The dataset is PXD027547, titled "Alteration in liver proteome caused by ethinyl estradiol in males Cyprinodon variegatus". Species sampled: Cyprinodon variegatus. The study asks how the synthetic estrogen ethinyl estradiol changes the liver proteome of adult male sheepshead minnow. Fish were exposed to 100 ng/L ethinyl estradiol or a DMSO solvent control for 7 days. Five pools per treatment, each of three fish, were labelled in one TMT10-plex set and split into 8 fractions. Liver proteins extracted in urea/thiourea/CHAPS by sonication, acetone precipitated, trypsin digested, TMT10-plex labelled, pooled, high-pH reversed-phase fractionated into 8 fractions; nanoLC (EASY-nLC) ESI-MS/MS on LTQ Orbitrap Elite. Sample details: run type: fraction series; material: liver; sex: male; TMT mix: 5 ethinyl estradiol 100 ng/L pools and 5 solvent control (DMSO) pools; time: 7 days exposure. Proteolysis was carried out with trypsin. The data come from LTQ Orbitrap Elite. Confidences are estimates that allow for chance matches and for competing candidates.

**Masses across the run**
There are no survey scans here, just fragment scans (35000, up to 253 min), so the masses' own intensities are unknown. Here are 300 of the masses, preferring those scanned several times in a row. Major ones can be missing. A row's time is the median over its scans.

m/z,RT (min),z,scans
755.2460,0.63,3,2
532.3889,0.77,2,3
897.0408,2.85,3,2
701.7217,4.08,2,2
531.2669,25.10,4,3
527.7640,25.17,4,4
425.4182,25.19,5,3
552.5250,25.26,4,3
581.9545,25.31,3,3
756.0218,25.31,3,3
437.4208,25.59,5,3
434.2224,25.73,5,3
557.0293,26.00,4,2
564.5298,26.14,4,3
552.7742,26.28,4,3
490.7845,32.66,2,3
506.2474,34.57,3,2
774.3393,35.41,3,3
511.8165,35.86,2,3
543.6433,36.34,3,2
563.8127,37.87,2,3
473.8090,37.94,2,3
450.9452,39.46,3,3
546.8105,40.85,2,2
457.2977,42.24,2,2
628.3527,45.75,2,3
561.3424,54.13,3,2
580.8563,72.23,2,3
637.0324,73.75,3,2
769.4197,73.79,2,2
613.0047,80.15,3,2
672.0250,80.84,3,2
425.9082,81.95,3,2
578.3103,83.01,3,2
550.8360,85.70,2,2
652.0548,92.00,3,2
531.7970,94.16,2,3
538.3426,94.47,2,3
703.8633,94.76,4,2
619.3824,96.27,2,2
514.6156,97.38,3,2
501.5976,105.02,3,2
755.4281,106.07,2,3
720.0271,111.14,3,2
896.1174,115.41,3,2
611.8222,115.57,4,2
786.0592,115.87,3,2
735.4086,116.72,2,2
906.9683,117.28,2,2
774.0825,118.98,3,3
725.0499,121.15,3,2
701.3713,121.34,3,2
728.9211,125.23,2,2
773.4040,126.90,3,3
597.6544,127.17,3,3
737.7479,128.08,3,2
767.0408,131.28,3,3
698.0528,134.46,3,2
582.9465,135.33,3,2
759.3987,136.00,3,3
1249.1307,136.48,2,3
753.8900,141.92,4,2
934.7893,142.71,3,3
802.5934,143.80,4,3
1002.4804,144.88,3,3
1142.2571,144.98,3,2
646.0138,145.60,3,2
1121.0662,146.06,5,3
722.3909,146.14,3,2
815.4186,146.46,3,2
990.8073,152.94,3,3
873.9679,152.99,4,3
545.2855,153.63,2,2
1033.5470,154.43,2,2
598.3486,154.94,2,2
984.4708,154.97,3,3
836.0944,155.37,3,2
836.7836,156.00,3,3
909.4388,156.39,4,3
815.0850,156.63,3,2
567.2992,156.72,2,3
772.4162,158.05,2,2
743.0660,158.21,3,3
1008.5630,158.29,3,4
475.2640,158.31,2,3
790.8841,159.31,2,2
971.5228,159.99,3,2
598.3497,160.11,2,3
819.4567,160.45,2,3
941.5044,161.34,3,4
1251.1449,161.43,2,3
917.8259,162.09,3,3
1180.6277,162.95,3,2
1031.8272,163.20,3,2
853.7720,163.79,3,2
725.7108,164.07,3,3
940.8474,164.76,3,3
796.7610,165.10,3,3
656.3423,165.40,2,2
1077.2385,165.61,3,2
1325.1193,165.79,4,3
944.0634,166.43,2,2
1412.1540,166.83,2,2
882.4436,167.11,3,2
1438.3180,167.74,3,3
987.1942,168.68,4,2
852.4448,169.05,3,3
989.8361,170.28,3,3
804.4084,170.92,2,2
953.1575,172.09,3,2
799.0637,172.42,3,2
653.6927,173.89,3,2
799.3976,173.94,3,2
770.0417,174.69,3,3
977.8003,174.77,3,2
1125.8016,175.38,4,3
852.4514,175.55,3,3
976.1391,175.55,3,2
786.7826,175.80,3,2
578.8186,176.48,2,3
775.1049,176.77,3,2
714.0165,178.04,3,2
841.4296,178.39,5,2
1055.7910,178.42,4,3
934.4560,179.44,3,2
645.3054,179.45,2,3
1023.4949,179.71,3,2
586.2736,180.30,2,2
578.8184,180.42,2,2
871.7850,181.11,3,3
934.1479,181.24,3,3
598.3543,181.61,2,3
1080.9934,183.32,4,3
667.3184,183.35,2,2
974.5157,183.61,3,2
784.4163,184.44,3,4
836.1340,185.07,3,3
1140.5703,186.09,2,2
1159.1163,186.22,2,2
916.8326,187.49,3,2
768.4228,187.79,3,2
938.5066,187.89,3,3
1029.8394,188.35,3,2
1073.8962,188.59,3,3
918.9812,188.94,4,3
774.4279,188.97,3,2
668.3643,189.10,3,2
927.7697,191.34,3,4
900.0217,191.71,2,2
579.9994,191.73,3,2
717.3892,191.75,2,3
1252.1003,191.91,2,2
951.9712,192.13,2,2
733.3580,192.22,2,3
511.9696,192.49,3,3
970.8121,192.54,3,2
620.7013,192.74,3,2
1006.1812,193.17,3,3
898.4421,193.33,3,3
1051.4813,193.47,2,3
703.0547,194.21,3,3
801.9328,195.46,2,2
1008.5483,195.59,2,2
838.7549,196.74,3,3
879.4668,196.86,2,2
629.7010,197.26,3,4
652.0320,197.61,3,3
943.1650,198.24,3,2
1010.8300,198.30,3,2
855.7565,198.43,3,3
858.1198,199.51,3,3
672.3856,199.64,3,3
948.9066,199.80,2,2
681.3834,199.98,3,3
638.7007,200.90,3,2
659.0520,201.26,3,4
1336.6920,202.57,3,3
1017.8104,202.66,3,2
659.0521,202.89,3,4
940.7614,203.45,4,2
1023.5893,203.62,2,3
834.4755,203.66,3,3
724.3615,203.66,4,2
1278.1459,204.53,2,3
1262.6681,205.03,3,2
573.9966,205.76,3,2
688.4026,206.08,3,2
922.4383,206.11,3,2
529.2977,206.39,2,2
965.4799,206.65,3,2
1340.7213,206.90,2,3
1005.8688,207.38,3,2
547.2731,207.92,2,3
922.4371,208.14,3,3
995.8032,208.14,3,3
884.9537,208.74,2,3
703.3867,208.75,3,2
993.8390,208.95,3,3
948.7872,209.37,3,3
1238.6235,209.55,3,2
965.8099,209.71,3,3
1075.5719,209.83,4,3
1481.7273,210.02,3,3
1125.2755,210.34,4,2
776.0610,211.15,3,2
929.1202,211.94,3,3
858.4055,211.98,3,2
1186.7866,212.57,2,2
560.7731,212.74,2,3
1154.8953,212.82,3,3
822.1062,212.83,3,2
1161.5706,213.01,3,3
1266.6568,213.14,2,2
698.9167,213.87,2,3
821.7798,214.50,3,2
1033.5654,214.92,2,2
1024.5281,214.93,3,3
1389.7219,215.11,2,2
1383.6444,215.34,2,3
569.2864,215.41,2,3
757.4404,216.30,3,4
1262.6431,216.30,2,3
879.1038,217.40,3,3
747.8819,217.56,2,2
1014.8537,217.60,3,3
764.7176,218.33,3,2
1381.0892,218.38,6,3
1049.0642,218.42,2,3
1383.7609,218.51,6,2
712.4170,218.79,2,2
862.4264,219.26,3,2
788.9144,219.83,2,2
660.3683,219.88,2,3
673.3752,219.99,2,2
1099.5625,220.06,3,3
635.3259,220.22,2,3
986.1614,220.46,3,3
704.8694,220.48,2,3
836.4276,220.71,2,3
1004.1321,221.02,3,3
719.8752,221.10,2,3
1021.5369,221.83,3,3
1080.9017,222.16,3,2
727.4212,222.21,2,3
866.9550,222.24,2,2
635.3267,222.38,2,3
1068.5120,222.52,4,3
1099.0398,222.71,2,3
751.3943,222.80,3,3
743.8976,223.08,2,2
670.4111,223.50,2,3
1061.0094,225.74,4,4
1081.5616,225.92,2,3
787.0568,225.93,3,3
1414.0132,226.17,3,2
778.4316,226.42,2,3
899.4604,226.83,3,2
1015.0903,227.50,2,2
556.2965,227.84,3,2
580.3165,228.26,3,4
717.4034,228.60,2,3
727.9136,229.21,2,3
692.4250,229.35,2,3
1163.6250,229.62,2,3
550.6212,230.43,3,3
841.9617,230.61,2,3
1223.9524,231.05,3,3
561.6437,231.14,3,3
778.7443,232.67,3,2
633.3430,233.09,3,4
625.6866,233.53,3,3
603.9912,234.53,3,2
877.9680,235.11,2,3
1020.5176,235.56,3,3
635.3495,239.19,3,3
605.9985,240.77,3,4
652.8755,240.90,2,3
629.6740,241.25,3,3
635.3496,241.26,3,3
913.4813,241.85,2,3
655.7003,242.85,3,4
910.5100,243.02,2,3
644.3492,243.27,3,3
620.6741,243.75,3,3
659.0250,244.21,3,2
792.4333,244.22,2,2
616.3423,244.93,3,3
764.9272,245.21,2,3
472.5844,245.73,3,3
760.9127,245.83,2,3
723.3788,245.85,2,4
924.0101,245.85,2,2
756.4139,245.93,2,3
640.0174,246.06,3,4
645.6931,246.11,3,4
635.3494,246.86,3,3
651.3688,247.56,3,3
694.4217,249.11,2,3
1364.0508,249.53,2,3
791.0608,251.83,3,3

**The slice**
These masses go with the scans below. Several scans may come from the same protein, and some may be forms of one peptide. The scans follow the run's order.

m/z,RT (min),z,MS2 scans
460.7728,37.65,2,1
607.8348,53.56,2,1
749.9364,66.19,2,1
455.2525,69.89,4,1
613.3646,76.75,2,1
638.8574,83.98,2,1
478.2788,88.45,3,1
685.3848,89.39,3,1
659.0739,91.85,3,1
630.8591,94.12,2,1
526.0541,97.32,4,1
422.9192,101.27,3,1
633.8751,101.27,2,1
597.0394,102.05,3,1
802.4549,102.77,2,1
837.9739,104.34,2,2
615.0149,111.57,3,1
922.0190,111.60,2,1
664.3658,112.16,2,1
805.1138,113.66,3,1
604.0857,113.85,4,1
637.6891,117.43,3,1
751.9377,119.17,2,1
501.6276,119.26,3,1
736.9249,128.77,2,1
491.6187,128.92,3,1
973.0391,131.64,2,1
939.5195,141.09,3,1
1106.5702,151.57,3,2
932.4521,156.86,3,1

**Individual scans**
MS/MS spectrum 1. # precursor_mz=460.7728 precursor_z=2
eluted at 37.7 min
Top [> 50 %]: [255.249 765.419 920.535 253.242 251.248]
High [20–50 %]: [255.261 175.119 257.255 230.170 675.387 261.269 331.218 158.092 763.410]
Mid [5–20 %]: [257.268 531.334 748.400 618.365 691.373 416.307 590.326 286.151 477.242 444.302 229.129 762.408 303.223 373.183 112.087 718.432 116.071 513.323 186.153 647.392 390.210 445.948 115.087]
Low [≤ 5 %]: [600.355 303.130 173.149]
Labelled peaks: 175.119: y1 +R; 390.210: y4 +SGA; 477.242: y5 +S; 590.326: y6 +I; 331.218: b1 +[TMT6plex]-T; 444.302: b2 +I; 531.334: b3 +S; 618.365: b4 +S; 675.387: b5 +G; 158.092: y1-NH3; 229.129: y2-NH3; 286.151: y3-NH3; 373.183: y4-NH3; 513.323: b3-H2O; 600.355: b4-H2O; 303.223: a1; 416.307: a2; 647.392: a5; 920.535: p; 303.130: SSGA internal; 112.087: imm R-NH3; 230.170: tag ion
Best match: [TMT6plex]-TISSGAR
Confidence: 0.99
Source protein: Alpha-galactosidase (A0A3Q2CIR8)

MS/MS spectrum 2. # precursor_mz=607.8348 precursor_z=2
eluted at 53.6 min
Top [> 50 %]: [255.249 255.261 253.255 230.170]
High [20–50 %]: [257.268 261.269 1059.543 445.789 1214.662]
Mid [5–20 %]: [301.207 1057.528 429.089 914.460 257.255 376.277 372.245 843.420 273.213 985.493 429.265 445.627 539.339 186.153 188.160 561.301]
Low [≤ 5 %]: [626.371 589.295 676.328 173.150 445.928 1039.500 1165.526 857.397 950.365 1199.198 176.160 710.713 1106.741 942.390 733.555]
Labelled peaks: 376.277: y1 +K[TMT6plex]; 539.339: y2 +Y; 626.371: y3 +S; 843.420: y5 +GC[Carbamidomethyl]; 914.460: y6 +A; 301.207: b1 +[TMT6plex]-A; 372.245: b2 +A; 429.265: b3 +G; 589.295: b4 +C[Carbamidomethyl]; 676.328: b5 +S; 273.213: a1; 561.301: a4; 1214.662: p; 230.170: tag ion
Best match: [TMT6plex]-AAGC[Carbamidomethyl]SYK[TMT6plex]
Confidence: 0.90
Source protein: 2-iminobutanoate/2-iminopropanoate deaminase (A0A3Q2DIC4)

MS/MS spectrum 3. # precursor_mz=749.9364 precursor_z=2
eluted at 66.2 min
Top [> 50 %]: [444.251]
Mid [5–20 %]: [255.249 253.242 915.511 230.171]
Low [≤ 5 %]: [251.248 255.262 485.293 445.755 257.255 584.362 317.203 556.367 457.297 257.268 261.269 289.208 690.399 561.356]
Labelled peaks: 561.356: y3 +GQK[TMT6plex]; 690.399: y4 +E; 915.511: y6 +PQ; 317.203: b1 +[TMT6plex]-S; 485.293: b3 +PA; 584.362: b4 +V; 289.208: a1; 457.297: a3; 556.367: a4; 230.171: tag ion
Best match: [TMT6plex]-SPAVPQEGQK[TMT6plex]
Confidence: 0.90
Source protein: Cell adhesion molecule 2a (A0A3Q2DTP3)

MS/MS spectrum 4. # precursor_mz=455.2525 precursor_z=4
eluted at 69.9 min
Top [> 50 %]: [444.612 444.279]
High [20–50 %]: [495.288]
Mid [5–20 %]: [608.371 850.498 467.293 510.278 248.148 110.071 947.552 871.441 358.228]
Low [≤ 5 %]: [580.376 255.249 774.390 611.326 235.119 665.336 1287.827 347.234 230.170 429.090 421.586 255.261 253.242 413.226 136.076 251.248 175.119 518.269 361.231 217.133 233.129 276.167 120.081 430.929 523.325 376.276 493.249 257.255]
Labelled peaks: 175.119: y1 +R; 276.167: y2 +T; 413.226: y3 +H; 510.278: y4 +P; 611.326: y5 +T; 774.390: y6 +Y; 871.441: y7 +P; 358.228: b2 +[TMT6plex]-AG; 495.288: b3 +H; 248.148: b3^2+; 608.371: b4 +L; 361.231: b5^2+ +I; 850.498: b6 +E; 947.552: b7 +P; 493.249: y4-NH3; 467.293: a3; 580.376: a4; 110.071: imm H; 136.076: imm Y; 230.170: tag ion
Best match: [TMT6plex]-AGHLIEPPYTPHTR
Confidence: 0.99
Source protein: Acyl-CoA thioesterase 19 (A0A3Q2GG48)

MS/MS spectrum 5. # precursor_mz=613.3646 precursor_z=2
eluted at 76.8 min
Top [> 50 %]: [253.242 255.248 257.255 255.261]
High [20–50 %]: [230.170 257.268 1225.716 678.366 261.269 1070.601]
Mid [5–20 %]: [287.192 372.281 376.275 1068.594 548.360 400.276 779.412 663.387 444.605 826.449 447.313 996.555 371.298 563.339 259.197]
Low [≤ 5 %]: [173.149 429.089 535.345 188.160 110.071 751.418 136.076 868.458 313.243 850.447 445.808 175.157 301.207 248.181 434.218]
Labelled peaks: none
Best match: unassigned

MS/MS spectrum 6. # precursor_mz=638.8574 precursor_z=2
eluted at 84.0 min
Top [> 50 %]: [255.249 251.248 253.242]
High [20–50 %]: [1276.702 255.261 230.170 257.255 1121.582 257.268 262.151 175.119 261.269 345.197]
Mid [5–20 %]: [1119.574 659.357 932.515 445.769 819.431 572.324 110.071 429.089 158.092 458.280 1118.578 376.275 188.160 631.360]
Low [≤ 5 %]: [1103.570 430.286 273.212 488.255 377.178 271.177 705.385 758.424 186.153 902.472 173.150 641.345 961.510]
Labelled peaks: 175.119: y1 +R; 705.385: y7; 819.431: y8 +N; 932.515: y9 +I; 345.197: b1 +[TMT6plex]-D; 458.280: b2 +I; 572.324: b3 +N; 659.357: b4 +S; 758.424: b5 +V; 902.472: b7 +SG; 158.092: y1-NH3; 271.177: y2-NH3; 641.345: b4-H2O; 430.286: a2; 631.360: a4; 1276.702: p; 230.170: tag ion
Best match: [TMT6plex]-DINSVSGSLR
Confidence: 0.99
Source protein: a variant or close relative of Basic leucine zipper and W2 domains 1a (A0A3Q2DK10)

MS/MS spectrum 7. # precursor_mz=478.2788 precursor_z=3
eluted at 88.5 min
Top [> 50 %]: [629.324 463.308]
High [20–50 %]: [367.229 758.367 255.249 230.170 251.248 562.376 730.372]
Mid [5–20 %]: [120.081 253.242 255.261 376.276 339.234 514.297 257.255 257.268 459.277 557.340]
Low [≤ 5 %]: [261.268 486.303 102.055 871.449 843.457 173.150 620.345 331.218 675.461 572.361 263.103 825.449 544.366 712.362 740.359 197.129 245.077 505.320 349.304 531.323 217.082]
Labelled peaks: 376.276: y1 +K[TMT6plex]; 463.308: y2 +S; 562.376: y3 +V; 675.461: y4 +L; 367.229: b1 +[TMT6plex]-H; 514.297: b2 +F; 629.324: b3 +D; 758.367: b4 +E; 871.449: b5 +L; 544.366: y3-H2O; 740.359: b4-H2O; 339.234: a1; 486.303: a2; 730.372: a4; 843.457: a5; 217.082: DE-CO internal; 245.077: DE internal; 263.103: FD internal; 102.055: imm E; 120.081: imm F; 230.170: tag ion
Best match: [TMT6plex]-HFDELVSK[TMT6plex]
Confidence: 0.99
Source protein: UDP-glucuronosyltransferase (A0A3Q2DCU6)

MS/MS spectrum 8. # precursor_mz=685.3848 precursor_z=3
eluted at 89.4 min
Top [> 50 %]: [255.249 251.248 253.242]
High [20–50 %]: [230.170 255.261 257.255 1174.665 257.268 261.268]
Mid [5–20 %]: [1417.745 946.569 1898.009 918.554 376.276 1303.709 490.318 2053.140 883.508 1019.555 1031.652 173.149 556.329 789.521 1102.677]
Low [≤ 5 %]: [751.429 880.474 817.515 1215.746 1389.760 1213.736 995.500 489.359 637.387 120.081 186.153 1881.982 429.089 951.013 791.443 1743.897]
Labelled peaks: 376.276: y1 +K[TMT6plex]; 490.318: y2 +N; 637.387: y3 +F; 751.429: y4 +N; 880.474: y5 +E; 995.500: y6 +D; 817.515: b3 +[TMT6plex]-TK[TMT6plex]E; 946.569: b4 +E; 1174.665: b6 +LD; 1303.709: b7 +E; 1417.745: b8 +N; 789.521: a3; 1389.760: a8; 120.081: imm F; 230.170: tag ion
Best match: [TMT6plex]-TK[TMT6plex]EELDENFNK[TMT6plex]
Confidence: 0.99
Source protein: UDP-glucuronosyltransferase (A0A3Q2DCU6)

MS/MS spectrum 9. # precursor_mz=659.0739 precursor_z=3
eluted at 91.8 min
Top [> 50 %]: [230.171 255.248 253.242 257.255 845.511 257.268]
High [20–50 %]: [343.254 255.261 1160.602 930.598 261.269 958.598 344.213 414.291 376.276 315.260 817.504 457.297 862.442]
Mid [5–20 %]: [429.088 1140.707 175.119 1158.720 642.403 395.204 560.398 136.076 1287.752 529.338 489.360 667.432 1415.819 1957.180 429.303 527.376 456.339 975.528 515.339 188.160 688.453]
Labelled peaks: 376.276: y1 +K[TMT6plex]; 489.360: y2 +I; 560.398: y3 +A; 688.453: y4 +Q; 817.504: y5 +E; 845.511: b3 +[TMT6plex]-K[TMT6plex]EE; 958.598: b4 +L; 529.338: b5^2+ +V; 1158.720: b6 +T; 1287.752: b7 +E; 1415.819: b8 +Q; 1140.707: b6-H2O; 930.598: a4; 230.171: tag ion
Best match: [TMT6plex]-K[TMT6plex]EELVTEQAIK[TMT6plex]
Confidence: 0.99
Source protein: Basic leucine zipper and W2 domains 1a (A0A3Q2DK10)

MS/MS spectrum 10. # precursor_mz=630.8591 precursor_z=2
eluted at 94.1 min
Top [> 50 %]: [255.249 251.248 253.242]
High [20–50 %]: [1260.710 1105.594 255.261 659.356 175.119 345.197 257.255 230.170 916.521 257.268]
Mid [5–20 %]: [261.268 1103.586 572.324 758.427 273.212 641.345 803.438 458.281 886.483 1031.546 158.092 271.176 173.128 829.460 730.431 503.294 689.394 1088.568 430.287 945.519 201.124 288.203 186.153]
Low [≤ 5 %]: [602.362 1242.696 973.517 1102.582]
Labelled peaks: 175.119: y1 +R; 288.203: y2 +L; 503.294: y5 +AGS; 602.362: y6 +V; 689.394: y7 +S; 803.438: y8 +N; 916.521: y9 +I; 345.197: b1 +[TMT6plex]-D; 458.281: b2 +I; 572.324: b3 +N; 659.356: b4 +S; 758.427: b5 +V; 829.460: b6 +A; 886.483: b7 +G; 973.517: b8 +S; 158.092: y1-NH3; 271.176: y2-NH3; 641.345: b4-H2O; 430.287: a2; 730.431: a5; 945.519: a8; 1260.710: p; 230.170: tag ion
Best match: [TMT6plex]-DINSVAGSLR
Confidence: 0.99
Source protein: Basic leucine zipper and W2 domains 1a (A0A3Q2DK10)

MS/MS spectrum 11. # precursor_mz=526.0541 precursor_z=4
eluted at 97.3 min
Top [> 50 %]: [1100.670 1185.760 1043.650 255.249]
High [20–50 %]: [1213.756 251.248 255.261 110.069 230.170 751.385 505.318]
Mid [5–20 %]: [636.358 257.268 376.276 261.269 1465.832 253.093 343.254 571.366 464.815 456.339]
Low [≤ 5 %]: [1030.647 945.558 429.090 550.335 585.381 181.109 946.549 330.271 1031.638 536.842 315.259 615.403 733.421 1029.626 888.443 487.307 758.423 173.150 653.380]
Labelled peaks: 376.276: y1 +K[TMT6plex]; 505.318: y2 +E; 636.358: y3 +M; 751.385: y4 +D; 888.443: y5 +H; 343.254: b1 +[TMT6plex]-L; 456.339: b2 +I; 571.366: b3 +D; 464.815: b4^2+ +K[TMT6plex]; 1043.650: b5 +D; 1100.670: b6 +G; 1213.756: b7 +I; 1465.832: b9 +HD; 733.421: b9^2+; 487.307: y2-H2O; 315.259: a1; 1185.760: a7; 253.093: HD internal; 110.069: imm H; 230.170: tag ion
Best match: [TMT6plex]-LIDK[TMT6plex]DGIHDMEK[TMT6plex]
Confidence: 0.99
Source protein: Proteasome subunit beta (A0A3Q2D826)

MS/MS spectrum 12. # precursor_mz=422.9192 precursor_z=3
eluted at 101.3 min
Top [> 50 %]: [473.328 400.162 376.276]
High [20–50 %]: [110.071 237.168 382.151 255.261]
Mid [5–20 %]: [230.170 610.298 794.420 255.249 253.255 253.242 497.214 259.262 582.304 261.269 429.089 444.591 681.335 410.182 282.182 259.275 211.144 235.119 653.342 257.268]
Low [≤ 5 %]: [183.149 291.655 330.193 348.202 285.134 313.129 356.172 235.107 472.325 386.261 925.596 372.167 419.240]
Labelled peaks: 376.276: y1 +K[TMT6plex]; 473.328: y2 +P; 237.168: y2^2+; 400.162: b3 +DFH; 497.214: b4 +P; 610.298: b5 +L; 681.335: b6 +A; 794.420: b7 +I; 382.151: b3-H2O; 235.107: a2; 372.167: a3; 582.304: a5; 653.342: a6; 183.149: PL-CO internal; 211.144: PL internal; 235.119: HP internal; 282.182: PLA internal; 285.134: FH internal; 348.202: HPL internal; 419.240: HPLA internal; 110.071: imm H; 230.170: tag ion
Best match: DFHPLAIPK[TMT6plex]
Confidence: 0.99
Source protein: Ependymin-2-like (A0A3Q2FR96)

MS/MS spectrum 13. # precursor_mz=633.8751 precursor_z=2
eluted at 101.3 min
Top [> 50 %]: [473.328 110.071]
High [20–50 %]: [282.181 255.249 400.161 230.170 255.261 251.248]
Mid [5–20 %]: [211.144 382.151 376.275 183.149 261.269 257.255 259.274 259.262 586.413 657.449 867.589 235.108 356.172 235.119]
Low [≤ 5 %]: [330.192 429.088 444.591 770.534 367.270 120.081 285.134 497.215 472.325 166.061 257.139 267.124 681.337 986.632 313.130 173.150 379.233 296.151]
The same neutral mass as scan 12, in a different charge state and at about the same time. The peaks in common include that scan's b3, b4, b6, y1 and y2.
Labelled peaks: 376.275: y1 +K[TMT6plex]; 473.328: y2 +P; 586.413: y3 +I; 657.449: y4 +A; 770.534: y5 +L; 867.589: y6 +P; 400.161: b3 +DFH; 497.215: b4 +P; 681.337: b6 +LA; 382.151: b3-H2O; 235.108: a2; 183.149: PL-CO internal; 211.144: PL internal; 235.119: HP internal; 257.139: FH-CO internal; 282.181: PLA internal; 285.134: FH internal; 110.071: imm H; 120.081: imm F; 230.170: tag ion
Best match: DFHPLAIPK[TMT6plex]
Confidence: 0.99
Source protein: Ependymin-2-like (A0A3Q2FR96)

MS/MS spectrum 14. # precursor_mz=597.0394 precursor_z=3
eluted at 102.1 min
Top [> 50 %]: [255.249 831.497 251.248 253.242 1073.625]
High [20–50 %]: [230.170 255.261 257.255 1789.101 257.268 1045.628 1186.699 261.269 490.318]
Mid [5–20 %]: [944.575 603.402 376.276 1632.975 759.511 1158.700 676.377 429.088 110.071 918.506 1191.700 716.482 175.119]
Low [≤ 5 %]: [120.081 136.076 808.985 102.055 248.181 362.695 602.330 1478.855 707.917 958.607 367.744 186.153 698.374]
Labelled peaks: 376.276: y1 +K[TMT6plex]; 490.318: y2 +N; 603.402: y3 +I; 958.607: y6 +LEL; 831.497: b3 +[TMT6plex]-K[TMT6plex]ED; 944.575: b4 +L; 1073.625: b5 +E; 1186.699: b6 +L; 1045.628: a5; 1789.101: p; 102.055: imm E; 230.170: tag ion
Best match: [TMT6plex]-K[TMT6plex]EDLELINK[TMT6plex]
Confidence: 0.99
Source protein: Acetylserotonin O-methyltransferase-like (A0A3Q2G6K0)

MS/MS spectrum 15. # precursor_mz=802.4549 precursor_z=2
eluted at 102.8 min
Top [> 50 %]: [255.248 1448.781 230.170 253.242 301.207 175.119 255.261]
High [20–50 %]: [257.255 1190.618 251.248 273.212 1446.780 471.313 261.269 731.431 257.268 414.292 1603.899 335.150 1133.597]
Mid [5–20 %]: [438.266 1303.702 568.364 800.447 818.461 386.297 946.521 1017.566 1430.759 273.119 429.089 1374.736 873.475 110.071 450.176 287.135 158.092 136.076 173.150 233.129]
Labelled peaks: 175.119: y1 +R; 873.475: y8; 1133.597: y10 +PY; 1190.618: y11 +G; 1303.702: y12 +I; 301.207: b1 +[TMT6plex]-A; 414.292: b2 +I; 471.313: b3 +G; 568.364: b4 +P; 731.431: b5 +Y; 818.461: b6 +S; 946.521: b7 +Q; 1017.566: b8 +A; 158.092: y1-NH3; 273.119: y2-NH3; 800.447: b6-H2O; 273.212: a1; 386.297: a2; 1603.899: p; 287.135: SQA internal; 136.076: imm Y; 230.170: tag ion
Best match: [TMT6plex]-AIGPYSQAVVVDR
Confidence: 0.99
Source protein: 2-iminobutanoate/2-iminopropanoate deaminase (A0A3Q2DIC4)

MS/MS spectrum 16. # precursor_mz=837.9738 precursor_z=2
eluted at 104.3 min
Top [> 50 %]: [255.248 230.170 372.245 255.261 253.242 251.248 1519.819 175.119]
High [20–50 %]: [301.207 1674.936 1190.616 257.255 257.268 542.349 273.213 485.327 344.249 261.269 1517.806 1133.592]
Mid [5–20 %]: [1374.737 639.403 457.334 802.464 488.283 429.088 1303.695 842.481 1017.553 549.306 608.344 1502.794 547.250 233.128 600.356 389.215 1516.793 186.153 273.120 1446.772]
Against scan 15, the neutral mass is about 71.04 Da heavier. Shared peaks include scan 15's b1, y1, y10, y11 and y12. Shifted by that mass: that scan's b2 to 485.327 (b3 here), b3 to 542.349 (b4 here), b4 to 639.403 (b5 here), b5 to 802.464 (b6 here), b7 to 1017.553 (b8 here).
Labelled peaks: 175.119: y1 +R; 389.215: y3 +VD; 488.283: y4 +V; 1133.592: y10; 1190.616: y11 +G; 1303.695: y12 +I; 1374.737: y13 +A; 301.207: b1 +[TMT6plex]-A; 372.245: b2 +A; 485.327: b3 +I; 542.349: b4 +G; 639.403: b5 +P; 802.464: b6 +Y; 1017.553: b8 +SQ; 273.120: y2-NH3; 273.213: a1; 344.249: a2; 457.334: a3; 1674.936: p; 547.250: PYSQA internal; 230.170: tag ion
Best match: [TMT6plex]-AAIGPYSQAVVVDR
Confidence: 0.99
Source protein: 2-iminobutanoate/2-iminopropanoate deaminase (A0A3Q2DIC4)

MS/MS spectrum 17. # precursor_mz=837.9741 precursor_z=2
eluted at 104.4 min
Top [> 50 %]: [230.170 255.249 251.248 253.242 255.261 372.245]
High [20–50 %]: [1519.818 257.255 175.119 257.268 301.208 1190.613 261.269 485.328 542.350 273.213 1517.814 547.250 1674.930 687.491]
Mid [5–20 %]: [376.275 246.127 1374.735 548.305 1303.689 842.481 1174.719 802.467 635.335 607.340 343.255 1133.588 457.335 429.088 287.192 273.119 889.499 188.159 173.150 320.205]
Same precursor as scan 16 and at about the same time. Shared peaks include scan 16's b3, b4, b6, y1, y10, y11, y12 and y13.
Labelled peaks: 175.119: y1 +R; 1133.588: y10; 1190.613: y11 +G; 1303.689: y12 +I; 1374.735: y13 +A; 301.208: b1 +[TMT6plex]-A; 372.245: b2 +A; 485.328: b3 +I; 542.350: b4 +G; 802.467: b6 +PY; 889.499: b7 +S; 273.119: y2-NH3; 273.213: a1; 457.335: a3; 1674.930: p; 547.250: PYSQA internal; 230.170: tag ion
Best match: [TMT6plex]-AAIGPYSQAVVVDR
Confidence: 0.99
Source protein: 2-iminobutanoate/2-iminopropanoate deaminase (A0A3Q2DIC4)

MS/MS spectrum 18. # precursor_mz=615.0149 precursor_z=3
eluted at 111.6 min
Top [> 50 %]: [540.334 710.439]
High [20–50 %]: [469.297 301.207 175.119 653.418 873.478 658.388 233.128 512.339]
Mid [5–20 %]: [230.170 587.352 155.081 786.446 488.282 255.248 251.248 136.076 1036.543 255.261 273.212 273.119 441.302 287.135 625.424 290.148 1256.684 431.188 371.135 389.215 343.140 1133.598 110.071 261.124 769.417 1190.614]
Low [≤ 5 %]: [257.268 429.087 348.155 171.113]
Against scan 17, the neutral mass is about 168.09 Da heavier. The peaks in common include scan 17's b1, y1, y10 and y11. Shifted by that mass: scan 17's b2 to 540.334 (b4 here), b3 to 653.418 (b5 here), b4 to 710.439 (b6 here).
Labelled peaks: 175.119: y1 +R; 290.148: y2 +D; 389.215: y3 +V; 488.282: y4 +V; 587.352: y5 +V; 658.388: y6 +A; 786.446: y7 +Q; 873.478: y8 +S; 1036.543: y9 +Y; 1133.598: y10 +P; 1190.614: y11 +G; 301.207: b1 +[TMT6plex]-A; 469.297: b3 +PA; 540.334: b4 +A; 653.418: b5 +I; 710.439: b6 +G; 1256.684: b11; 273.119: y2-NH3; 769.417: y7-NH3; 273.212: a1; 441.302: a3; 512.339: a4; 625.424: a5; 155.081: GP internal; 171.113: IG internal; 233.128: PY-CO internal; 261.124: PY internal; 287.135: SQA internal; 348.155: PYS internal; 136.076: imm Y; 230.170: tag ion
Best match: [TMT6plex]-APAAIGPYSQAVVVDR
Confidence: 0.99
Source protein: 2-iminobutanoate/2-iminopropanoate deaminase (A0A3Q2DIC4)

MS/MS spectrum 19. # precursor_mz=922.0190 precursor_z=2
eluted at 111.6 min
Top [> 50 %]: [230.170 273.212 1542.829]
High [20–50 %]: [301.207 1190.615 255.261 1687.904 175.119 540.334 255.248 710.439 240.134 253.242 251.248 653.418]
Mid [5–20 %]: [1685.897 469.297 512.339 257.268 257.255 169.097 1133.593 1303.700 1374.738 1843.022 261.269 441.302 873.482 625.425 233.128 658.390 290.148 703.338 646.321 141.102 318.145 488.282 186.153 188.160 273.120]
Same neutral mass as scan 18, in a different charge state and at about the same time. Shared peaks include scan 18's b6, y1, y2, y4, y6, y8, y10 and y11.
Labelled peaks: 175.119: y1 +R; 290.148: y2 +D; 488.282: y4 +VV; 658.390: y6 +AV; 873.482: y8 +SQ; 1133.593: y10 +PY; 1190.615: y11 +G; 1303.700: y12 +I; 1374.738: y13 +A; 1542.829: y15 +PA; 301.207: b1 +[TMT6plex]-A; 469.297: b3 +PA; 540.334: b4 +A; 653.418: b5 +I; 710.439: b6 +G; 273.120: y2-NH3; 273.212: a1; 441.302: a3; 512.339: a4; 625.425: a5; 1843.022: p; 141.102: PA-CO internal; 169.097: PA internal; 240.134: PAA internal; 318.145: GPY internal; 646.321: PYSQAV internal; 230.170: tag ion
Best match: [TMT6plex]-APAAIGPYSQAVVVDR
Confidence: 0.99
Source protein: 2-iminobutanoate/2-iminopropanoate deaminase (A0A3Q2DIC4)

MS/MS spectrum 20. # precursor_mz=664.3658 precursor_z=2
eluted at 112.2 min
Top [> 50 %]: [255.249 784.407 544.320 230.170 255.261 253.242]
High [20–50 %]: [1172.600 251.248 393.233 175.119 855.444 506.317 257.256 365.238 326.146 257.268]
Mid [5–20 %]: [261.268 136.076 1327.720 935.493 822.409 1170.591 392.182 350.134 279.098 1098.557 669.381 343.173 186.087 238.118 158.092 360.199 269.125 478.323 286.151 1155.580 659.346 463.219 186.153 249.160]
Labelled peaks: 175.119: y1 +R; 360.199: y3 +GQ; 544.320: y5 +AL; 659.346: y6 +D; 822.409: y7 +Y; 935.493: y8 +I; 393.233: b1 +[TMT6plex]-Y; 506.317: b2 +I; 669.381: b3 +Y; 784.407: b4 +D; 855.444: b5 +A; 158.092: y1-NH3; 286.151: y2-NH3; 343.173: y3-NH3; 365.238: a1; 478.323: a2; 1327.720: p; 186.087: GQ internal; 279.098: YD internal; 350.134: YDA internal; 392.182: IYD internal; 463.219: IYDA internal; 136.076: imm Y; 230.170: tag ion
Best match: [TMT6plex]-YIYDALGQR
Confidence: 0.99
Source protein: Ependymin-2-like (A0A3Q2FR96)

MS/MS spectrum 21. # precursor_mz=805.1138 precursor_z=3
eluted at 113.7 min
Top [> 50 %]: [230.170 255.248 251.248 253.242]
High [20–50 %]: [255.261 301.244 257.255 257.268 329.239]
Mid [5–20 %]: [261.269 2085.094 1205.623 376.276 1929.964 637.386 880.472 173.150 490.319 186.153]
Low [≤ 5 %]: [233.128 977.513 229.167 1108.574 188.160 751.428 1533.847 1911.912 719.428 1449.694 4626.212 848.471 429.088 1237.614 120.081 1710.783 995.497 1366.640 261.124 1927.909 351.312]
Against scan 8, the neutral mass is about 359.19 Da heavier. The peaks in common include scan 8's y1, y2, y3, y4, y5 and y6. Moved by the same mass: that scan's b6 to 1533.847 (b9 here).
Labelled peaks: 376.276: y1 +K[TMT6plex]; 490.319: y2 +N; 637.386: y3 +F; 751.428: y4 +N; 880.472: y5 +E; 995.497: y6 +D; 1108.574: y7 +L; 1237.614: y8 +E; 2085.094: y13; 329.239: b1 +[TMT6plex]-V; 1533.847: b9; 301.244: a1; 120.081: imm F; 230.170: tag ion
Best match: [TMT6plex]-VPYTK[TMT6plex]EELDENFNK[TMT6plex]
Confidence: 0.99
Source protein: UDP-glucuronosyltransferase (A0A3Q2DCU6)

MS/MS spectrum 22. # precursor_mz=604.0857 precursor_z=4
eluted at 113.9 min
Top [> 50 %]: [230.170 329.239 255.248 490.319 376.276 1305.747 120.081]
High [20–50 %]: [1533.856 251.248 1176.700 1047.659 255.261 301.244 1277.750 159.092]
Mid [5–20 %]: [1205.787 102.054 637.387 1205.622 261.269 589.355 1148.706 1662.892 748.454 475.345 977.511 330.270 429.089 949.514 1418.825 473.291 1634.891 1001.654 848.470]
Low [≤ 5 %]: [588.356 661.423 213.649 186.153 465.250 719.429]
Same neutral mass as scan 21, in a different charge state and at about the same time. Shared peaks include scan 21's b1, b9, y1, y2 and y3.
Labelled peaks: 376.276: y1 +K[TMT6plex]; 490.319: y2 +N; 637.387: y3 +F; 329.239: b1 +[TMT6plex]-V; 589.355: b3 +PY; 1047.659: b5 +TK[TMT6plex]; 1176.700: b6 +E; 1305.747: b7 +E; 1418.825: b8 +L; 1533.856: b9 +D; 1662.892: b10 +E; 473.291: y2-NH3; 301.244: a1; 1148.706: a6; 1277.750: a7; 588.356: TK[TMT6plex]E internal; 719.429: PYTK[TMT6plex] internal; 848.470: PYTK[TMT6plex]E internal; 977.511: PYTK[TMT6plex]EE internal; 102.054: imm E; 120.081: imm F; 230.170: tag ion
Best match: [TMT6plex]-VPYTK[TMT6plex]EELDENFNK[TMT6plex]
Confidence: 0.99
Source protein: UDP-glucuronosyltransferase (A0A3Q2DCU6)

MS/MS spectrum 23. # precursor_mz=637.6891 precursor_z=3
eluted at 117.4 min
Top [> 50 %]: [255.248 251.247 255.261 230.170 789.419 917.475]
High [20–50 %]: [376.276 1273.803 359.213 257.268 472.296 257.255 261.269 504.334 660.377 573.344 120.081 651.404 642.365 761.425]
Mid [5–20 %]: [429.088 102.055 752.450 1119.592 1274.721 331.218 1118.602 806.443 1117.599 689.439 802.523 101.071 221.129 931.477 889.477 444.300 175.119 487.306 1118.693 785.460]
Labelled peaks: 376.276: y1 +K[TMT6plex]; 504.334: y2 +Q; 651.404: y3 +F; 752.450: y4 +T; 359.213: b1 +[TMT6plex]-E; 472.296: b2 +L; 573.344: b3 +T; 660.377: b4 +S; 789.419: b5 +E; 917.475: b6 +Q; 487.306: y2-NH3; 642.365: b4-H2O; 331.218: a1; 444.300: a2; 761.425: a5; 889.477: a6; 101.071: imm Q; 102.055: imm E; 120.081: imm F; 230.170: tag ion
Best match: [TMT6plex]-ELTSEQLETFQK[TMT6plex]
Confidence: 0.99
Source protein: Isoleucine--tRNA ligase cytoplasmic ubiquitin-like domain-containing protein (A0A3Q2DHZ2)

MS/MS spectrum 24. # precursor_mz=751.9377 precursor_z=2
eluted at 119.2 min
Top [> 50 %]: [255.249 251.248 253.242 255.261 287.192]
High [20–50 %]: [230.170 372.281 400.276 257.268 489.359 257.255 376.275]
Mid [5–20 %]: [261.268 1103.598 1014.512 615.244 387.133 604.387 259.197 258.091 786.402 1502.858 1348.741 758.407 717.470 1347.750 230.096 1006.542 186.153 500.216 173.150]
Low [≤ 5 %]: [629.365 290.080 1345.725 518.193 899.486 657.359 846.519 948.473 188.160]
Labelled peaks: 376.275: y1 +K[TMT6plex]; 489.359: y2 +I; 604.387: y3 +D; 717.470: y4 +L; 846.519: y5 +E; 1006.542: y6 +C[Carbamidomethyl]; 1103.598: y7 +P; 287.192: b1 +[TMT6plex]-G; 400.276: b2 +L; 657.359: b4 +PC[Carbamidomethyl]; 786.402: b5 +E; 899.486: b6 +L; 1014.512: b7 +D; 259.197: a1; 372.281: a2; 629.365: a4; 758.407: a5; 1502.858: p; 387.133: PC[Carbamidomethyl]E internal; 500.216: LPC[Carbamidomethyl]E internal; 518.193: C[Carbamidomethyl]ELD internal; 615.244: PC[Carbamidomethyl]ELD internal; 230.170: tag ion
Best match: [TMT6plex]-GLPC[Carbamidomethyl]ELDIK[TMT6plex]
Confidence: 0.99
Source protein: UDP-glucuronosyltransferase (A0A3Q2DCU6)

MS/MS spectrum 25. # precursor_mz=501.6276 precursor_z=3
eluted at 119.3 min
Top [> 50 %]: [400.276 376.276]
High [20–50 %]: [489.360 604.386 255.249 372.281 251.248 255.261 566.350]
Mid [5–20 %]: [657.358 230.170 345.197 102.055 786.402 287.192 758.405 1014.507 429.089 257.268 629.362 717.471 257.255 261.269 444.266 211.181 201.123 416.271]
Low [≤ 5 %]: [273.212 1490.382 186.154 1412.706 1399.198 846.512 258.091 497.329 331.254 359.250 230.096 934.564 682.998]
The same neutral mass as scan 24, in a different charge state and at about the same time. The peaks in common include scan 24's b4, b5, b7, y1, y2, y3, y4 and y5.
Labelled peaks: 376.276: y1 +K[TMT6plex]; 489.360: y2 +I; 604.386: y3 +D; 717.471: y4 +L; 846.512: y5 +E; 287.192: b1 +[TMT6plex]-G; 400.276: b2 +L; 497.329: b3 +P; 657.358: b4 +C[Carbamidomethyl]; 786.402: b5 +E; 1014.507: b7 +LD; 359.250: y1-NH3; 372.281: a2; 629.362: a4; 758.405: a5; 230.096: PC[Carbamidomethyl]-CO internal; 258.091: PC[Carbamidomethyl] internal; 102.055: imm E; 230.170: tag ion
Best match: [TMT6plex]-GLPC[Carbamidomethyl]ELDIK[TMT6plex]
Confidence: 0.99
Source protein: UDP-glucuronosyltransferase (A0A3Q2DCU6)

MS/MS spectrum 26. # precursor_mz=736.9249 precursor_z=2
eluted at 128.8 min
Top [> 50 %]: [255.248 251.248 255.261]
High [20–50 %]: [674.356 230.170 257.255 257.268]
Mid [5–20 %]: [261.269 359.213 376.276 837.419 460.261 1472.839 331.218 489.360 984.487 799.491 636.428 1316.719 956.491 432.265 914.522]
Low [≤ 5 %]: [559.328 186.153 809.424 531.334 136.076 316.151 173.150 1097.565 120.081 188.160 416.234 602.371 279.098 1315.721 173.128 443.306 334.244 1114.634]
Labelled peaks: 376.276: y1 +K[TMT6plex]; 489.360: y2 +L; 636.428: y3 +F; 799.491: y4 +Y; 914.522: y5 +D; 1114.634: y7 +TV; 359.213: b1 +[TMT6plex]-E; 460.261: b2 +T; 559.328: b3 +V; 674.356: b4 +D; 837.419: b5 +Y; 984.487: b6 +F; 1097.565: b7 +L; 331.218: a1; 432.265: a2; 531.334: a3; 809.424: a5; 956.491: a6; 1472.839: p; 316.151: TVD internal; 120.081: imm F; 136.076: imm Y; 230.170: tag ion
Best match: [TMT6plex]-ETVDYFLK[TMT6plex]
Confidence: 0.99
Source protein: Acyl-CoA thioesterase 19 (A0A3Q2GG48)

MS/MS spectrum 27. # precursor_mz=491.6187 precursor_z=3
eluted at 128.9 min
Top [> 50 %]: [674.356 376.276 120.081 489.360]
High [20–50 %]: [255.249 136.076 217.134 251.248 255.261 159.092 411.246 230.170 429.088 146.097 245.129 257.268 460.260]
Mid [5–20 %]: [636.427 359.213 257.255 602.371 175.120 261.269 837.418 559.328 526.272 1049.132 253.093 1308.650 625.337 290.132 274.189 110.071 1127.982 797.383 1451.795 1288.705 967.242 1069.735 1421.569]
Same neutral mass as scan 26, at another charge and at about the same time. The peaks in common include that scan's b1, b2, b3, b4, b5, y1, y2 and y3.
Labelled peaks: 376.276: y1 +K[TMT6plex]; 489.360: y2 +L; 636.427: y3 +F; 359.213: b1 +[TMT6plex]-E; 460.260: b2 +T; 559.328: b3 +V; 674.356: b4 +D; 837.418: b5 +Y; 120.081: imm F; 136.076: imm Y; 230.170: tag ion
Best match: [TMT6plex]-ETVDYFLK[TMT6plex]
Confidence: 0.99
Source protein: Acyl-CoA thioesterase 19 (A0A3Q2GG48)

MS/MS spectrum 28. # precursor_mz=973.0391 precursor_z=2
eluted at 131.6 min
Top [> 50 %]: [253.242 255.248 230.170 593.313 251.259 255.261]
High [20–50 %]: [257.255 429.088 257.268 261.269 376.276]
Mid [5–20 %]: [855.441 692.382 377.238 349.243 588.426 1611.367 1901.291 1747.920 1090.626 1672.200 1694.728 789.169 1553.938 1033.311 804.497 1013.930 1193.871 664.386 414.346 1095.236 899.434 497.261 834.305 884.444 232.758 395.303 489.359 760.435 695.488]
Labelled peaks: 376.276: y1 +K[TMT6plex]; 489.359: y2 +L; 588.426: y3 +V; 804.497: y5 +TD; 1090.626: y8 +TGQ; 377.238: b1 +[TMT6plex]-F; 593.313: b3 +TD; 692.382: b4 +V; 855.441: b5 +Y; 349.243: a1; 664.386: a4; 230.170: tag ion
Best match: [TMT6plex]-FTDVYTGQTDVLK[TMT6plex]
Confidence: 0.99
Source protein: Alpha-galactosidase (A0A3Q2CIR8)

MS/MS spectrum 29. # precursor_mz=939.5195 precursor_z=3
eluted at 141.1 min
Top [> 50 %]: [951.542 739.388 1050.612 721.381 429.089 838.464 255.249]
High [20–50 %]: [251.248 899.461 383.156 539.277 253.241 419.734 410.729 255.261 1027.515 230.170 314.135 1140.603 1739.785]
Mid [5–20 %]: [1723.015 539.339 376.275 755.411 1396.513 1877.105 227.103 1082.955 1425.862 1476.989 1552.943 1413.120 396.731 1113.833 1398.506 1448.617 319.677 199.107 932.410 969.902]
Labelled peaks: 376.275: y1 +K[TMT6plex]; 539.339: y2 +Y; 755.411: y4 +ES; 899.461: y6 +GS; 1027.515: y7 +Q; 1140.603: y8 +I; 539.277: b3 +[TMT6plex]-GHD; 319.677: b4^2+ +V; 739.388: b5 +T; 838.464: b6 +V; 419.734: b6^2+; 951.542: b7 +L; 1050.612: b8 +V; 721.381: b5-H2O; 410.729: b6-H2O^2+; 199.107: PE-CO internal; 227.103: PE internal; 314.135: PES internal; 230.170: tag ion
Best match: [TMT6plex]-GHDVTVLVPESSLLIQGSESYK[TMT6plex]
Confidence: 0.99
Source protein: UDP-glucuronosyltransferase (A0A3Q2DCU6)

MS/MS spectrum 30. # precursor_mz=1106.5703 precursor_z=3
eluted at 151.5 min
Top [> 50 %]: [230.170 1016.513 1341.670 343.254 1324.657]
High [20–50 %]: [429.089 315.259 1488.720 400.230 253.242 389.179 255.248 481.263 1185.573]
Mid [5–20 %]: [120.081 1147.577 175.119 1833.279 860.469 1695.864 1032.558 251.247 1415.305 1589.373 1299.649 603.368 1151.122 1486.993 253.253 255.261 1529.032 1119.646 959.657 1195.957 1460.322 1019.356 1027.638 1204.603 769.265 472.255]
Labelled peaks: 175.119: y1 +R; 400.230: y4 +PGA; 1016.513: y10; 1341.670: y13 +PID; 343.254: b1 +[TMT6plex]-L; 603.368: b3 +PY; 860.469: b5 +QE; 1032.558: b7 +TA; 1147.577: b8 +D; 1204.603: b9 +G; 1324.657: y13-NH3; 315.259: a1; 389.179: PYQ internal; 120.081: imm F; 230.170: tag ion
Best match: [TMT6plex]-LPYQETADGLDAAFVGVPIDTGTSNRPGAR
Confidence: 0.90
Source protein: Agmatinase (putative) (A0A3Q2D0F0)

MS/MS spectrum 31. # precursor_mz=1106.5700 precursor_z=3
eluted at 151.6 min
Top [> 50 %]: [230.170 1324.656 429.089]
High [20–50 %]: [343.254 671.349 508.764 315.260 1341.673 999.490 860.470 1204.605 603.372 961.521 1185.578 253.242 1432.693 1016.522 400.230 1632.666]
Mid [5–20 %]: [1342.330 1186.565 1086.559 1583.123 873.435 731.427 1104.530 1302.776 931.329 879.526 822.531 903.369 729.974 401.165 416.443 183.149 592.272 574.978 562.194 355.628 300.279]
Same precursor as scan 30 and at about the same time. Shared peaks include that scan's b1, b3, b5, b9, y4, y10 and y13.
Labelled peaks: 400.230: y4; 1016.522: y10; 508.764: y10^2+; 1341.673: y13 +PID; 671.349: y13^2+; 343.254: b1 +[TMT6plex]-L; 603.372: b3 +PY; 731.427: b4 +Q; 860.470: b5 +E; 961.521: b6 +T; 1204.605: b9 +ADG; 999.490: y10-NH3; 1324.656: y13-NH3; 315.260: a1; 401.165: DGLD internal; 230.170: tag ion
Best match: [TMT6plex]-LPYQETADGLDAAFVGVPIDTGTSNRPGAR
Confidence: 0.90
Source protein: Agmatinase (putative) (A0A3Q2D0F0)

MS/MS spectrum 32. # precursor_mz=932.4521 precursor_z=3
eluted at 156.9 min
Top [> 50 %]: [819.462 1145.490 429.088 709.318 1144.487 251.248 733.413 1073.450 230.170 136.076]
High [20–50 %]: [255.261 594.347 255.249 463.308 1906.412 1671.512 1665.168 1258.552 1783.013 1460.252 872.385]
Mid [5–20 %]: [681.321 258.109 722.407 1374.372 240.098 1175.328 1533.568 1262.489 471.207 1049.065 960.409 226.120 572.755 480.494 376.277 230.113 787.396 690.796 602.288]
Labelled peaks: 376.277: y1 +K[TMT6plex]; 463.308: y2 +S; 594.347: y3 +M; 722.407: y4 +Q; 819.462: y5 +P; 709.318: b4; 872.385: b5 +Y; 1073.450: b7 +SN; 1144.487: b8 +A; 681.321: a4; 136.076: imm Y; 230.170: tag ion; 1145.490: b8 M+1
Best match: [TMT6plex]-FDGC[Carbamidomethyl]YSNALEQELGYPQMSK[TMT6plex]
Confidence: 0.90
Source protein: Alpha-galactosidase (A0A3Q2CIR8)

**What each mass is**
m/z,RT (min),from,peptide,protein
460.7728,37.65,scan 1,[TMT6plex]-TISSGAR,Alpha-galactosidase (A0A3Q2CIR8)
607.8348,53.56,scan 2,[TMT6plex]-AAGC[Carbamidomethyl]SYK[TMT6plex],2-iminobutanoate/2-iminopropanoate deaminase (A0A3Q2DIC4)
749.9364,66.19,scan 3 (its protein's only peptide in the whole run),[TMT6plex]-SPAVPQEGQK[TMT6plex],Cell adhesion molecule 2a (A0A3Q2DTP3) (rests on one peptide)
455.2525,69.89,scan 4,[TMT6plex]-AGHLIEPPYTPHTR,Acyl-CoA thioesterase 19 (A0A3Q2GG48)
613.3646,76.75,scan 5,unlabelled,-
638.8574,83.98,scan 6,[TMT6plex]-DINSVSGSLR,a variant or close relative of Basic leucine zipper and W2 domains 1a (A0A3Q2DK10)
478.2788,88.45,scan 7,[TMT6plex]-HFDELVSK[TMT6plex],UDP-glucuronosyltransferase (A0A3Q2DCU6)
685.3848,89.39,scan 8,[TMT6plex]-TK[TMT6plex]EELDENFNK[TMT6plex],UDP-glucuronosyltransferase (A0A3Q2DCU6)
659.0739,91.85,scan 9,[TMT6plex]-K[TMT6plex]EELVTEQAIK[TMT6plex],Basic leucine zipper and W2 domains 1a (A0A3Q2DK10)
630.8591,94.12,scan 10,[TMT6plex]-DINSVAGSLR,Basic leucine zipper and W2 domains 1a (A0A3Q2DK10)
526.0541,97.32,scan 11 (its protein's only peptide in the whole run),[TMT6plex]-LIDK[TMT6plex]DGIHDMEK[TMT6plex],Proteasome subunit beta (A0A3Q2D826) (rests on one peptide)
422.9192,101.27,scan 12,DFHPLAIPK[TMT6plex],Ependymin-2-like (A0A3Q2FR96)
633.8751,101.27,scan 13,DFHPLAIPK[TMT6plex],Ependymin-2-like (A0A3Q2FR96)
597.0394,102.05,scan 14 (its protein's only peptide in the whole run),[TMT6plex]-K[TMT6plex]EDLELINK[TMT6plex],Acetylserotonin O-methyltransferase-like (A0A3Q2G6K0) (rests on one peptide)
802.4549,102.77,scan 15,[TMT6plex]-AIGPYSQAVVVDR,2-iminobutanoate/2-iminopropanoate deaminase (A0A3Q2DIC4)
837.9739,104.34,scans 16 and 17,[TMT6plex]-AAIGPYSQAVVVDR,2-iminobutanoate/2-iminopropanoate deaminase (A0A3Q2DIC4)
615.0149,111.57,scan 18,[TMT6plex]-APAAIGPYSQAVVVDR,2-iminobutanoate/2-iminopropanoate deaminase (A0A3Q2DIC4)
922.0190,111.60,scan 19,[TMT6plex]-APAAIGPYSQAVVVDR,2-iminobutanoate/2-iminopropanoate deaminase (A0A3Q2DIC4)
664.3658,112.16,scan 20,[TMT6plex]-YIYDALGQR,Ependymin-2-like (A0A3Q2FR96)
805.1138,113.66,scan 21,[TMT6plex]-VPYTK[TMT6plex]EELDENFNK[TMT6plex],UDP-glucuronosyltransferase (A0A3Q2DCU6)
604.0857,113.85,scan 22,[TMT6plex]-VPYTK[TMT6plex]EELDENFNK[TMT6plex],UDP-glucuronosyltransferase (A0A3Q2DCU6)
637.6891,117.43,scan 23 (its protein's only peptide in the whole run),[TMT6plex]-ELTSEQLETFQK[TMT6plex],Isoleucine--tRNA ligase cytoplasmic ubiquitin-like domain-containing protein (A0A3Q2DHZ2) (rests on one peptide)
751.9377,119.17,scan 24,[TMT6plex]-GLPC[Carbamidomethyl]ELDIK[TMT6plex],UDP-glucuronosyltransferase (A0A3Q2DCU6)
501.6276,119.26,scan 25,[TMT6plex]-GLPC[Carbamidomethyl]ELDIK[TMT6plex],UDP-glucuronosyltransferase (A0A3Q2DCU6)
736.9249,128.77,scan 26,[TMT6plex]-ETVDYFLK[TMT6plex],Acyl-CoA thioesterase 19 (A0A3Q2GG48)
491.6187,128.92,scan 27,[TMT6plex]-ETVDYFLK[TMT6plex],Acyl-CoA thioesterase 19 (A0A3Q2GG48)
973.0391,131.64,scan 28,[TMT6plex]-FTDVYTGQTDVLK[TMT6plex],Alpha-galactosidase (A0A3Q2CIR8)
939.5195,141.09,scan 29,[TMT6plex]-GHDVTVLVPESSLLIQGSESYK[TMT6plex],UDP-glucuronosyltransferase (A0A3Q2DCU6)
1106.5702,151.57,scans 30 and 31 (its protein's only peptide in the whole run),[TMT6plex]-LPYQETADGLDAAFVGVPIDTGTSNRPGAR,Agmatinase (putative) (A0A3Q2D0F0) (rests on one peptide)
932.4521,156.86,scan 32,[TMT6plex]-FDGC[Carbamidomethyl]YSNALEQELGYPQMSK[TMT6plex],Alpha-galactosidase (A0A3Q2CIR8)

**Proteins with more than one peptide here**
- Scans 1, 28 and 32: 3 peptides of Alpha-galactosidase (A0A3Q2CIR8). These scans cover residues 157-176, 290-296 and 369-381 of its 434 residues.
- Scans 2, 15, 16, 17, 18 and 19: 4 peptides of 2-iminobutanoate/2-iminopropanoate deaminase (A0A3Q2DIC4). These scans cover residues 14-29 and 68-74 of its 136 residues.
- Scans 4, 26 and 27: 2 peptides of Acyl-CoA thioesterase 19 (A0A3Q2GG48). These scans cover residues 217-224 and 290-303 of its 360 residues.
- Scans 6, 9 and 10: 3 peptides of Basic leucine zipper and W2 domains 1a (A0A3Q2DK10) or of its close relatives.
- Scans 7, 8, 21, 22, 24, 25 and 29: 5 peptides of UDP-glucuronosyltransferase (A0A3Q2DCU6). These scans cover residues 53-74, 80-93, 173-181 and 228-235 of its 527 residues.
- Scans 12, 13 and 20: 2 peptides of Ependymin-2-like (A0A3Q2FR96). These scans cover residues 49-57 and 102-110 of its 220 residues.